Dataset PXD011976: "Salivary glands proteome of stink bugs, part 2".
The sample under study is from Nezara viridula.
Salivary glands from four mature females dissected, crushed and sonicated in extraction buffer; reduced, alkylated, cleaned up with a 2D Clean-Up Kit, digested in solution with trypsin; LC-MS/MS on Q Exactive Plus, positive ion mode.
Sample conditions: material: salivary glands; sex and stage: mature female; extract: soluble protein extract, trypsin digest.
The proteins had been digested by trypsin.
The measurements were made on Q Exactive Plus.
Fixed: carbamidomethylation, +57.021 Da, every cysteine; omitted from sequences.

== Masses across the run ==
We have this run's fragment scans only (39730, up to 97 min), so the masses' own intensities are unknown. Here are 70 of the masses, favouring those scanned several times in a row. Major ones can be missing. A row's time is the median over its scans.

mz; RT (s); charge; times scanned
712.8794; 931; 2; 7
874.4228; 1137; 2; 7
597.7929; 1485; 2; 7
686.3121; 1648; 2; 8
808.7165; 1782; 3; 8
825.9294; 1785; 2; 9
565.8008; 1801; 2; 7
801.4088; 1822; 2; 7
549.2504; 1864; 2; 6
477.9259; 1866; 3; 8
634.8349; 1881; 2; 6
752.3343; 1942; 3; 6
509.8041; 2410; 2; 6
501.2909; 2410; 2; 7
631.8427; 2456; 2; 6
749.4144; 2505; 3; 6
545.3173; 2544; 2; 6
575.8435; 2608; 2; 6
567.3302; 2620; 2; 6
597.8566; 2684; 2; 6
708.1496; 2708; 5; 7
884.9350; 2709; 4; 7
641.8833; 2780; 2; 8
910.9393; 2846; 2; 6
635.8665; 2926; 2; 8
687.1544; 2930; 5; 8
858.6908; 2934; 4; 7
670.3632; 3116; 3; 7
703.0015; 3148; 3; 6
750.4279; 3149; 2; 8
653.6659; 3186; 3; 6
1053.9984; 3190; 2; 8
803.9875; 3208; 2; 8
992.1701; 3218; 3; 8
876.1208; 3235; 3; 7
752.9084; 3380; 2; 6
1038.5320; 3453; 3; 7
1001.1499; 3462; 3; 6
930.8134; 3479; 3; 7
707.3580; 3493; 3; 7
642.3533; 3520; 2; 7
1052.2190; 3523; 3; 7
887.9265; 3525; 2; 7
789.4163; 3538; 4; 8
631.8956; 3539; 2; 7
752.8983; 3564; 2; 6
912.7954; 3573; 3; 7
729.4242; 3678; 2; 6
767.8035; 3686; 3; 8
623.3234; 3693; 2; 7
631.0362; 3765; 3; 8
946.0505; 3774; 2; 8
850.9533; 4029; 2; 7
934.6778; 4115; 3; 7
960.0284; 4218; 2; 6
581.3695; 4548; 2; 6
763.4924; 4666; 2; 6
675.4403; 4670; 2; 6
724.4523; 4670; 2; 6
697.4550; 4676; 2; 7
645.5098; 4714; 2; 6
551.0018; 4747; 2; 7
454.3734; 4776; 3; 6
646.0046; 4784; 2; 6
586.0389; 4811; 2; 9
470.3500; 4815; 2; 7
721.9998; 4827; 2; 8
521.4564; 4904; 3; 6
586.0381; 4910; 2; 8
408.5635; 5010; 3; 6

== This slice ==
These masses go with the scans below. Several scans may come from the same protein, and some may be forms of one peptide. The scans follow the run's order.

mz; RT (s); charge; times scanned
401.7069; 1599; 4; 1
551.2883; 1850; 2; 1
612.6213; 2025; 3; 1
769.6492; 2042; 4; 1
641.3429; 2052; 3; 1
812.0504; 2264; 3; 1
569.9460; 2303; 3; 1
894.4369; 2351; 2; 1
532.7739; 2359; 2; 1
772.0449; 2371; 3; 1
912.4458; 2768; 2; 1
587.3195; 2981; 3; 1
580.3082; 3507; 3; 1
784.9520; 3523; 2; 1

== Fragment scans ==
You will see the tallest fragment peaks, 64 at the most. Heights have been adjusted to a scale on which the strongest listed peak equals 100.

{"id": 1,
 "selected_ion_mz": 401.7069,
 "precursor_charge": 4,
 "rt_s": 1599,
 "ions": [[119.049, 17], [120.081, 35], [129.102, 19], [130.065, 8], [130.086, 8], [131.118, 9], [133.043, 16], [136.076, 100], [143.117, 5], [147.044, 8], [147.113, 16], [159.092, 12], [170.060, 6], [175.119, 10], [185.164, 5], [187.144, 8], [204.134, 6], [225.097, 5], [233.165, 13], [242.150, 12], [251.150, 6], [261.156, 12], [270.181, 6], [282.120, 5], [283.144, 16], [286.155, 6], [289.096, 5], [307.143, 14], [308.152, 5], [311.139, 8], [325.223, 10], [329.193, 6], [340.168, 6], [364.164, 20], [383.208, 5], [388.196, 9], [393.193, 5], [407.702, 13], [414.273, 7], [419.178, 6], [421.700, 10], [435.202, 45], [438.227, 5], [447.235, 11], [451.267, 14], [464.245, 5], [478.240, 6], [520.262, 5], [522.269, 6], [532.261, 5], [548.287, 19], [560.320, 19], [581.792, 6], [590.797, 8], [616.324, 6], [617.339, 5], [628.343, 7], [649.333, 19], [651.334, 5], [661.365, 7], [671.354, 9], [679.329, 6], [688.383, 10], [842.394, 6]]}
Top candidate: YFLHSGHLTIAGCK [99%]
Source protein: Cysteine--tRNA ligase, cytoplasmic (NEZAVI_LOCUS5344, A0A9P0EEG4)
Explained peaks:
ion	m/z
y1 +K	147.113
y2 +C	307.143
y3 +G	364.164
y4 +A	435.202
y5 +I	548.287
y6 +T	649.333
y10++	522.269
y11++ +H	590.797
b2 +YF	311.139
b7	842.394
b7++	421.700
b8++ +L	478.240
y1-H2O	129.102
y1-NH3	130.086
y11-H2O++	581.792
a2	283.144
internal HS	225.097
internal IAG	242.150
internal LH	251.150
internal HSG	282.120
internal AGC	289.096
internal HSGH	419.178
Imm-F	120.081
Imm-C(cam)	133.043
Imm-Y	136.076

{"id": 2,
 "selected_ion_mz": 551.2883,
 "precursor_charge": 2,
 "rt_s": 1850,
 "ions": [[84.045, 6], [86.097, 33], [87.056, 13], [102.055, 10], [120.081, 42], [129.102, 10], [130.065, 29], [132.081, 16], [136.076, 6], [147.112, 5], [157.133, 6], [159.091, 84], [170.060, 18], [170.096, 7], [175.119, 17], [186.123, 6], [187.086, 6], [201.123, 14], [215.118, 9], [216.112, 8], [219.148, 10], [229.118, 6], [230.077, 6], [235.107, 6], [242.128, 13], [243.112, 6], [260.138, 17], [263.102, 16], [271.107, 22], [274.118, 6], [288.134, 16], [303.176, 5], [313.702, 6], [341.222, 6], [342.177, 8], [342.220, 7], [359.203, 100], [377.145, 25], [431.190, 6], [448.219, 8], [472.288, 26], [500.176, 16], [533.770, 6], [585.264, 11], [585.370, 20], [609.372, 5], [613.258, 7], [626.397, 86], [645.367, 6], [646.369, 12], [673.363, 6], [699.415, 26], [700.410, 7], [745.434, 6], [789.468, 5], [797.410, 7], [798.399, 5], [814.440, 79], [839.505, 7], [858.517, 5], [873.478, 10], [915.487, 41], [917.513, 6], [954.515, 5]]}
Top candidate: no reliable match

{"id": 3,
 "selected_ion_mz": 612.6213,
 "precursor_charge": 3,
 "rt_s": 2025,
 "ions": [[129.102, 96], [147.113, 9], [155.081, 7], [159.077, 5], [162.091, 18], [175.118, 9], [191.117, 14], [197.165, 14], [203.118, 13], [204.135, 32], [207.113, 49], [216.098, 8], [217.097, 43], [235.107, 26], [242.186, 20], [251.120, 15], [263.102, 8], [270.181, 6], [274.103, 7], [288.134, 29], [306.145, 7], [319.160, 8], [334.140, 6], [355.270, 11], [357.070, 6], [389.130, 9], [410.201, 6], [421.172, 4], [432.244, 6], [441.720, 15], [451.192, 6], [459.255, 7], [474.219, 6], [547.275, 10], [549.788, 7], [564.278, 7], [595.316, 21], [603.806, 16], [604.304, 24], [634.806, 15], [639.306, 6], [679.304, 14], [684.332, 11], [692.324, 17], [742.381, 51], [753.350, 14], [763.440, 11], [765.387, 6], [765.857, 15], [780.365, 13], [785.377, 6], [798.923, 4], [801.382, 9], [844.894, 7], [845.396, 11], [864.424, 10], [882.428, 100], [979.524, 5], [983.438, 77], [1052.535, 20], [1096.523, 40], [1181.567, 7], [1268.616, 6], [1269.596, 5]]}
Top candidate: FSAFDSEGLPTHDIDGK [99%]
Source protein: Cysteine--tRNA ligase, cytoplasmic (NEZAVI_LOCUS5344, A0A9P0EEG4)
Explained peaks:
ion	m/z
y1 +K	147.113
y2 +G	204.135
y3 +D	319.160
y4 +I	432.244
y5 +D	547.275
y6 +H	684.332
y7 +T	785.377
y8 +P	882.428
y8++	441.720
y10 +GL	1052.535
y11 +E	1181.567
y12 +S	1268.616
y12++	634.806
y13++ +D	692.324
y14++ +F	765.857
y15++ +A	801.382
y16++ +S	844.894
b2 +FS	235.107
b3 +A	306.145
y1-H2O	129.102
y8-H2O	864.424
b2-H2O	217.097
b3-H2O	288.134
a2	207.113
internal SA	159.077
internal FD	263.102
internal SEG	274.103
internal AFD	334.140
internal DSEG	389.130
internal SAFD	421.172
internal PTHD	451.192
internal PTHDI	564.278
internal PTHDID	679.304
y16++ isotope	845.396

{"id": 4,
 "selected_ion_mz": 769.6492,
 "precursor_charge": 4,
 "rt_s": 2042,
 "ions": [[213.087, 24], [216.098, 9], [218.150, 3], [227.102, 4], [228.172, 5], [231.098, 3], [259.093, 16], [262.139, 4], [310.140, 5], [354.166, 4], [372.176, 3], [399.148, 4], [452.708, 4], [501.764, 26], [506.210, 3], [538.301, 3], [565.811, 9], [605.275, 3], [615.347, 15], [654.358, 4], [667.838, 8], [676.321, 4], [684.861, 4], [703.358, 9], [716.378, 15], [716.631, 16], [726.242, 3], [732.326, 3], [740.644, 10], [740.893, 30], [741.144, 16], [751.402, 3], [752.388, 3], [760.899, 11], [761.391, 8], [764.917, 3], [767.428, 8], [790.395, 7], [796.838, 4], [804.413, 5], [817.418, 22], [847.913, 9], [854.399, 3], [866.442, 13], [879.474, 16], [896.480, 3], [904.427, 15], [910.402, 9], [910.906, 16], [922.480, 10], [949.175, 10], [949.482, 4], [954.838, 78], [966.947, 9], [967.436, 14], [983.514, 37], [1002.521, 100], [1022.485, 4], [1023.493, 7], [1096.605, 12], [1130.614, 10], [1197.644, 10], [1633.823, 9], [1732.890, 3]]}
Top candidate: none found

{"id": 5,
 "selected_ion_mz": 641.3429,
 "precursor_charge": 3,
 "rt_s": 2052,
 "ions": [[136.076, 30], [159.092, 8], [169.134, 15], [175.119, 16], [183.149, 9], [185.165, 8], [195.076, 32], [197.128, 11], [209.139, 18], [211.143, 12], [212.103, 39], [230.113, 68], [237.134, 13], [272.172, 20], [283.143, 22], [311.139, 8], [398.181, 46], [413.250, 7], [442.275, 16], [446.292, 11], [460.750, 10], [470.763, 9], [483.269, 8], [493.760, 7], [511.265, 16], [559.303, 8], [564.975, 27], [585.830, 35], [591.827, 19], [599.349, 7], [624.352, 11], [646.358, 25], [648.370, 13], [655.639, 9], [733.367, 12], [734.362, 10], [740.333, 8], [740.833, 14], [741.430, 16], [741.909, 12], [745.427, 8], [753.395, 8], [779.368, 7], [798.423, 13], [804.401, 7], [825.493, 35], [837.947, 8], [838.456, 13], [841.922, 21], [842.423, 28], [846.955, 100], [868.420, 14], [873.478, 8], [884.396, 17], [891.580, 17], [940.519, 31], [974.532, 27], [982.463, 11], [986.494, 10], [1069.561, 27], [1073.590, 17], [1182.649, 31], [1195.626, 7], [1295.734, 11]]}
Top candidate: TQPNWILEN[Deamidated]GKPTPGLR [99%]
Source protein: Cysteine--tRNA ligase, cytoplasmic (NEZAVI_LOCUS5344, A0A9P0EEG4)
Explained peaks:
ion	m/z
y1 +R	175.119
y4 +PGL	442.275
y8	825.493
y8++	413.250
y9 +N[Deamidated]	940.519
y9++	470.763
y10 +E	1069.561
y11 +L	1182.649
y11++	591.827
y12 +I	1295.734
y12++	648.370
y14++ +NW	798.423
y15++ +P	846.955
y15+++	564.975
b2 +TQ	230.113
y15-H2O++	837.947
b2-H2O	212.103
internal PNW	398.181
internal PNWI	511.265
internal PNWIL	624.352
internal PNWILE	753.395
Imm-W	159.092
y15-H2O++ isotope	838.456

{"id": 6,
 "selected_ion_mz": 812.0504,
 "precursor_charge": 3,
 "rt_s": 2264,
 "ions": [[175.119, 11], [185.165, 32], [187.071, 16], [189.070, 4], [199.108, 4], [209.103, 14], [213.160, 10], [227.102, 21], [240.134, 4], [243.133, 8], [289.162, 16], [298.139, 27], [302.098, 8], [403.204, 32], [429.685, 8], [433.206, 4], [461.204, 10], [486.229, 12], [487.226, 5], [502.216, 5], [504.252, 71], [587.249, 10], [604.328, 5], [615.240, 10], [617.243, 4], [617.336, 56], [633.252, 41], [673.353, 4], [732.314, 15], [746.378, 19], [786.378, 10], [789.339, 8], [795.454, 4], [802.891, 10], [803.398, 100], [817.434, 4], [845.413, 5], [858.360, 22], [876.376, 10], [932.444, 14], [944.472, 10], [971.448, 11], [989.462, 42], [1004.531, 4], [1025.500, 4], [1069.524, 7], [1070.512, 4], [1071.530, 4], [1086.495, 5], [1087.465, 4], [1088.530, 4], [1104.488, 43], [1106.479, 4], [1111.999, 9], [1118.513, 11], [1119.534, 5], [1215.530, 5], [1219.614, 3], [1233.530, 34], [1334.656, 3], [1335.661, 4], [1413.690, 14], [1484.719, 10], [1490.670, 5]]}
Top candidate: LVPEAYGDVGSLEDGEGELTNNR [99%]
Source protein: Cysteine--tRNA ligase, cytoplasmic (NEZAVI_LOCUS5344, A0A9P0EEG4)
Explained peaks:
ion	m/z
y1 +R	175.119
y2 +N	289.162
y3 +N	403.204
y4 +T	504.252
y5 +L	617.336
y6 +E	746.378
y7 +G	803.398
y8 +E	932.444
y9 +G	989.462
y10 +D	1104.488
y11 +E	1233.530
y14 +GSL	1490.670
b2 +LV	213.160
b6	673.353
b9 +GDV	944.472
b11 +GS	1088.530
y4-NH3	487.226
y7-NH3	786.378
y9-H2O	971.448
y9-H2O++	486.229
y10-NH3	1087.465
y11-H2O	1215.530
b11-H2O	1070.512
a2	185.165
internal GE	187.071
internal PE-CO	199.108
internal PE	227.102
internal LE	243.133
internal PEA	298.139
internal EDG	302.098
internal PEAY	461.204
internal PEAYGD	633.252

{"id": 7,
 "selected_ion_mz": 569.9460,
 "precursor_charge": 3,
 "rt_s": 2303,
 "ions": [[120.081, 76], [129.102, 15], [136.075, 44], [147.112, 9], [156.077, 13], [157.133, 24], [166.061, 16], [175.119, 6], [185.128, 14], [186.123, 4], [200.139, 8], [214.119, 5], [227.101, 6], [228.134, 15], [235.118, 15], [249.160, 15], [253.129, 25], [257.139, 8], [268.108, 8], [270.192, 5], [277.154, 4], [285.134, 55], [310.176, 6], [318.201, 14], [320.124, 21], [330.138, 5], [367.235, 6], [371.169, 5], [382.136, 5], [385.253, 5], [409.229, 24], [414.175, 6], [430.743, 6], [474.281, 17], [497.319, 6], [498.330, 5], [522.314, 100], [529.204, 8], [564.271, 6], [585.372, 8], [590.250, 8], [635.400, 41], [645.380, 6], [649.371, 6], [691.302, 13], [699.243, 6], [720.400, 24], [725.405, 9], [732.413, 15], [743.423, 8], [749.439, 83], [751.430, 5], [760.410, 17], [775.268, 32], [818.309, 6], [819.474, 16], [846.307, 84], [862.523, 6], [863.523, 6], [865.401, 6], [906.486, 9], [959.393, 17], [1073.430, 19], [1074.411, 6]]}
Top candidate: FHEDMDALNILRPH [99%]
Source protein: Cysteine--tRNA ligase, cytoplasmic (NEZAVI_LOCUS5344, A0A9P0EEG4)
Explained peaks:
ion	m/z
y1 +H	156.077
y2 +P	253.129
y3 +R	409.229
y4 +L	522.314
y5 +I	635.400
y5++	318.201
y6 +N	749.439
y7 +L	862.523
b2 +FH	285.134
b3 +E	414.175
b4 +D	529.204
b6 +MD	775.268
b7 +A	846.307
b8 +L	959.393
b9 +N	1073.430
y2-H2O	235.118
y6-NH3	732.413
a2	257.139
a7	818.309
parent-NH3+++	564.271
internal AL-CO	157.133
internal AL	185.128
internal LN-CO	200.139
internal LN	228.134
internal LR	270.192
internal HED	382.136
internal NILR	497.319
Imm-F	120.081
y7 isotope	863.523

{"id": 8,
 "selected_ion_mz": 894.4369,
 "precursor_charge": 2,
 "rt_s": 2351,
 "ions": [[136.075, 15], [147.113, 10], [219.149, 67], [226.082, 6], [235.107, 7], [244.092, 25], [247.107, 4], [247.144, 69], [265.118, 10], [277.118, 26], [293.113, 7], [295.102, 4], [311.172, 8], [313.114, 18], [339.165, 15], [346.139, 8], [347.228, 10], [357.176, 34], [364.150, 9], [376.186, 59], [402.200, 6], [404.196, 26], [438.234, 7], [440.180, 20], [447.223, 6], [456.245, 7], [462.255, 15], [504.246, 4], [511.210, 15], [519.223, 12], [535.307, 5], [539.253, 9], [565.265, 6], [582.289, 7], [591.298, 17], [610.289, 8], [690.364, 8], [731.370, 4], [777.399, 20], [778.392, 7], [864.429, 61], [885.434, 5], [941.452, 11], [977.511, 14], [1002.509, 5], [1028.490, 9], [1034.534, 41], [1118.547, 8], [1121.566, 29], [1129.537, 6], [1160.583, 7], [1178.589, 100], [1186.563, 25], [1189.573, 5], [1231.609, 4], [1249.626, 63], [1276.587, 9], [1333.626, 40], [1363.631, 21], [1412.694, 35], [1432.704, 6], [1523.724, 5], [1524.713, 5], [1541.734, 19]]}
Top candidate: unidentified

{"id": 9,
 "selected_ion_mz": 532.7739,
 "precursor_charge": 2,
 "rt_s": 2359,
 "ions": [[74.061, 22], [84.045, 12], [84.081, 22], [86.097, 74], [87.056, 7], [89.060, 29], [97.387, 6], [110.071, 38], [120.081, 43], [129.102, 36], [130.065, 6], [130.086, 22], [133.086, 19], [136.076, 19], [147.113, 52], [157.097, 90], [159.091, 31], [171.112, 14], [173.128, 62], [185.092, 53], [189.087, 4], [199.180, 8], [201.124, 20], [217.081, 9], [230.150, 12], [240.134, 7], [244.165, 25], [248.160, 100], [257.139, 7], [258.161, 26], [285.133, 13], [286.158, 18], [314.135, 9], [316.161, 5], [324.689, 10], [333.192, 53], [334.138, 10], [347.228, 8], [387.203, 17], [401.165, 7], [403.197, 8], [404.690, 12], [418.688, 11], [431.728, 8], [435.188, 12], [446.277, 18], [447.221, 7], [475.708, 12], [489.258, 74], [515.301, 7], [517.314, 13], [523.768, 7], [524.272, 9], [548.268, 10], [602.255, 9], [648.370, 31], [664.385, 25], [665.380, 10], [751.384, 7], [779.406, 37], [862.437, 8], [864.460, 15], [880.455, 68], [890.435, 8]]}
Top candidate: SPTDFALWK [99%]
Source protein: Cysteine--tRNA ligase, cytoplasmic (NEZAVI_LOCUS5344, A0A9P0EEG4)
Explained peaks:
ion	m/z
y1 +K	147.113
y2 +W	333.192
y3 +L	446.277
y4 +A	517.314
y5 +F	664.385
y6 +D	779.406
y7 +T	880.455
y8++ +P	489.258
b2 +SP	185.092
b4 +TD	401.165
y1-H2O	129.102
y1-NH3	130.086
y2-NH3	316.161
y7-H2O	862.437
y7-H2O++	431.728
a2	157.097
parent-H2O++	523.768
internal TD-CO	189.087
internal TD	217.081
internal PTD	314.135
internal DFA	334.138
internal TDFA	435.188
internal DFAL	447.221
Imm-T	74.061
Imm-K-NH3	84.081
Imm-L/I	86.097
Imm-F	120.081
Imm-W	159.091

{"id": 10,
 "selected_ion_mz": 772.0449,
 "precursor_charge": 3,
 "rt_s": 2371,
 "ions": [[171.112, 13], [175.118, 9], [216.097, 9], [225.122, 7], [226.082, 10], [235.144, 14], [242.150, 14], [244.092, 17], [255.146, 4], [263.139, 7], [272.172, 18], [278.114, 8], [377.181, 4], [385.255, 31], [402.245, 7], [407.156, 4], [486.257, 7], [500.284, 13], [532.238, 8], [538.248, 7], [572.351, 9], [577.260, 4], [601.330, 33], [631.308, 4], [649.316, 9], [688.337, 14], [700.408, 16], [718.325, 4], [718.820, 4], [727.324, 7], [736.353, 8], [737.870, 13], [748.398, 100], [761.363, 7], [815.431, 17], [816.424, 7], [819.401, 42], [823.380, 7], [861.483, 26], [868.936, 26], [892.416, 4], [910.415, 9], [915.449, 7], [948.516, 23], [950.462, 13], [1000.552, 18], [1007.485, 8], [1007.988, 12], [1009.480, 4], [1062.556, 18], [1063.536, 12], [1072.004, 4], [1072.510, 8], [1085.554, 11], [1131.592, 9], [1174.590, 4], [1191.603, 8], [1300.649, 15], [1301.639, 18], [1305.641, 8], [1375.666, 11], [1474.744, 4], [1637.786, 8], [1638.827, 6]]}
Top candidate: LDKEYSSSVNENSIFTDLPR [99%]
Source protein: Cysteine--tRNA ligase, cytoplasmic (NEZAVI_LOCUS5344, A0A9P0EEG4)
Explained peaks:
ion	m/z
y1 +R	175.118
y2 +P	272.172
y3 +L	385.255
y4 +D	500.284
y5 +T	601.330
y6 +F	748.398
y7 +I	861.483
y8 +S	948.516
y9 +N	1062.556
y10 +E	1191.603
y11 +N	1305.641
b4	486.257
b5 +Y	649.316
b6 +S	736.353
b7 +S	823.380
b8 +S	910.415
b9 +V	1009.480
b13++	727.324
y2-NH3	255.146
b5-H2O	631.308
b13-H2O++	718.325
b13-NH3++	718.820
internal NE-CO	216.097
internal NE-H2O	226.082
internal NE	244.092

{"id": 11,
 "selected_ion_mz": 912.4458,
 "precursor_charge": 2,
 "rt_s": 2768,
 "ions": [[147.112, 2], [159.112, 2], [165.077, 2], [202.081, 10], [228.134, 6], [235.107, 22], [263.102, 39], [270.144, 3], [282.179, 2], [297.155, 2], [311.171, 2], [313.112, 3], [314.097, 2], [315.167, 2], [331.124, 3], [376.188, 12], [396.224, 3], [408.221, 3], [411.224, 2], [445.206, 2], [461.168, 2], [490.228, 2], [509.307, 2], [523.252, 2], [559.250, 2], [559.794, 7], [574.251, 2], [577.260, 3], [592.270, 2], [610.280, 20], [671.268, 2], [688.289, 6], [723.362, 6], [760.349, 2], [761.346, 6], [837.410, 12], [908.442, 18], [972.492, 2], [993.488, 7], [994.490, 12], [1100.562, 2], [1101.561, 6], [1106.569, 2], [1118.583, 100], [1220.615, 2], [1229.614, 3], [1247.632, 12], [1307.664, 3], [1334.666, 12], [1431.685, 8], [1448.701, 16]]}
Top candidate: DFINSEPIANISDNFK [99%]
Source protein: Cysteine--tRNA ligase, cytoplasmic (NEZAVI_LOCUS5344, A0A9P0EEG4)
Explained peaks:
ion	m/z
y1 +K	147.112
y3 +NF	408.221
y4 +D	523.252
y5 +S	610.280
y6 +I	723.362
y7 +N	837.410
y8 +A	908.442
y10 +PI	1118.583
y10++	559.794
y11 +E	1247.632
y12 +S	1334.666
y13 +N	1448.701
b2 +DF	263.102
b3 +I	376.188
b4 +N	490.228
b5 +S	577.260
y5-H2O	592.270
y10-H2O	1100.562
y10-NH3	1101.561
y11-H2O	1229.614
y13-NH3	1431.685
b5-H2O	559.250
b6-H2O	688.289
a2	235.107
internal NS	202.081
internal IN	228.134
internal PIA	282.179
internal INS-H2O	297.155
internal NSE-H2O	313.112
internal INS	315.167
internal NSE	331.124
internal PIAN	396.224
internal EPIA	411.224
internal PIANI	509.307

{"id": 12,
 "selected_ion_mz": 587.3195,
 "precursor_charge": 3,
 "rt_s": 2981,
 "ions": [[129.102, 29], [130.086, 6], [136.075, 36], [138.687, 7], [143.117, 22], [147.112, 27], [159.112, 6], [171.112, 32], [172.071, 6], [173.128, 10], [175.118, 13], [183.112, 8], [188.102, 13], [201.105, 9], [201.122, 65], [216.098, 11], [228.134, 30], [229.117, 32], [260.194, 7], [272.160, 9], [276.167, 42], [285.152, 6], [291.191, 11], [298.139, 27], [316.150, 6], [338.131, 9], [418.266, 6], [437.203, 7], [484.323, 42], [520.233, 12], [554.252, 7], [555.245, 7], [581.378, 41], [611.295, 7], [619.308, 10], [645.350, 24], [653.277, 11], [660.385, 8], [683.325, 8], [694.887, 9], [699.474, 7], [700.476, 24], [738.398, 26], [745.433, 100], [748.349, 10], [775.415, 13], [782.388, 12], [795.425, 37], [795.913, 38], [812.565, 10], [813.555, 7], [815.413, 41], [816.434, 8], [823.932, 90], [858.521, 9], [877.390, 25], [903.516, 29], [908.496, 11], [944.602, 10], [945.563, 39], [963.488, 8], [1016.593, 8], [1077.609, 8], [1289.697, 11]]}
Top candidate: LGNSVDSAIKDLESAIK [99%]
Source protein: Cysteine--tRNA ligase, cytoplasmic (NEZAVI_LOCUS5344, A0A9P0EEG4)
Explained peaks:
ion	m/z
y1 +K	147.112
y2 +I	260.194
y4 +SA	418.266
y6 +LE	660.385
y7 +D	775.415
y8 +K	903.516
y9 +I	1016.593
y12 +DSA	1289.697
y12++	645.350
y13++ +V	694.887
y14++ +S	738.398
y15++ +N	795.425
y16++ +G	823.932
b2 +LG	171.112
b3 +N	285.152
y1-H2O	129.102
y1-NH3	130.086
y4-NH3++	201.122
y16-NH3++	815.413
a2	143.117
internal SAI	272.160
Probable co-eluting peptide: EPEVVEVVEEVEDTR (3+, m/z 586.62): y1 175.118, y2 276.167, y4 520.233, b6 683.325, y6 748.349, b7 782.388, y7 877.390

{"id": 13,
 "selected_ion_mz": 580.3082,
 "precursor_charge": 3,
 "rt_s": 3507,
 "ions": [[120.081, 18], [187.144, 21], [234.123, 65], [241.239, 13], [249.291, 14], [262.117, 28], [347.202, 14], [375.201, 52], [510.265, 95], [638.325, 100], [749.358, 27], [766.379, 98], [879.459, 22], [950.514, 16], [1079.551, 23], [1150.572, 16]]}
Top candidate: NFITIAEALQQYTAR [99%]
Source protein: Cysteine--tRNA ligase, cytoplasmic (NEZAVI_LOCUS5344, A0A9P0EEG4)
Explained peaks:
ion	m/z
y3 +TAR	347.202
y4 +Y	510.265
y5 +Q	638.325
y6 +Q	766.379
y7 +L	879.459
y8 +A	950.514
y9 +E	1079.551
y10 +A	1150.572
b2 +NF	262.117
b3 +I	375.201
y6-NH3	749.358
a2	234.123
Imm-F	120.081

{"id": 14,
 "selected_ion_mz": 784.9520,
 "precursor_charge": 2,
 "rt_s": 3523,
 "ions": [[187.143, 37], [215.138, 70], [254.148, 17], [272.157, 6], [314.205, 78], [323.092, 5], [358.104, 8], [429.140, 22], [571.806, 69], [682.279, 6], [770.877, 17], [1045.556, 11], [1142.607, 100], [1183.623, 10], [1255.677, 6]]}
Top candidate: TLVLPPETLMDLVK [90%]
Source protein: Integral membrane protein 2 (NEZAVI_LOCUS6310, A0A9P0H658)
Explained peaks:
ion	m/z
y9	1045.556
y10 +P	1142.607
y10++	571.806
y11 +L	1255.677
b2 +TL	215.138
b3 +V	314.205
a2	187.143

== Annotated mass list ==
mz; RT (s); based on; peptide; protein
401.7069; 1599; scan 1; YFLHSGHLTIAGCK; Cysteine--tRNA ligase, cytoplasmic (A0A9P0EEG4)
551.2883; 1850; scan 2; unlabelled; -
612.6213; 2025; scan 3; FSAFDSEGLPTHDIDGK; Cysteine--tRNA ligase, cytoplasmic (A0A9P0EEG4)
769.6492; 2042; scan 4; unlabelled; -
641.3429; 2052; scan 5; TQPNWILEN[Deamidated]GKPTPGLR; Cysteine--tRNA ligase, cytoplasmic (A0A9P0EEG4)
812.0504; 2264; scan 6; LVPEAYGDVGSLEDGEGELTNNR; Cysteine--tRNA ligase, cytoplasmic (A0A9P0EEG4)
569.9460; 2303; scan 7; FHEDMDALNILRPH; Cysteine--tRNA ligase, cytoplasmic (A0A9P0EEG4)
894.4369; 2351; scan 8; unlabelled; -
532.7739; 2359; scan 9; SPTDFALWK; Cysteine--tRNA ligase, cytoplasmic (A0A9P0EEG4)
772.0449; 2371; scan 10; LDKEYSSSVNENSIFTDLPR; Cysteine--tRNA ligase, cytoplasmic (A0A9P0EEG4)
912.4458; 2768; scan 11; DFINSEPIANISDNFK; Cysteine--tRNA ligase, cytoplasmic (A0A9P0EEG4)
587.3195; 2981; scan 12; LGNSVDSAIKDLESAIK; Cysteine--tRNA ligase, cytoplasmic (A0A9P0EEG4)
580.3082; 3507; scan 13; NFITIAEALQQYTAR; Cysteine--tRNA ligase, cytoplasmic (A0A9P0EEG4)
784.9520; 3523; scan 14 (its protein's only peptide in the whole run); TLVLPPETLMDLVK; Integral membrane protein 2 (A0A9P0H658) (rests on one peptide)

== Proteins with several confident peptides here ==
- Scans 1, 3, 5, 6, 7, 9, 10, 11, 12 and 13: 10 peptides of Cysteine--tRNA ligase, cytoplasmic (NEZAVI_LOCUS5344, A0A9P0EEG4). These scans cover residues 5-21, 146-162, 188-207, 213-226, 276-298, 302-310, 379-392, 399-413, 454-469 and 677-693 of its 722 residues.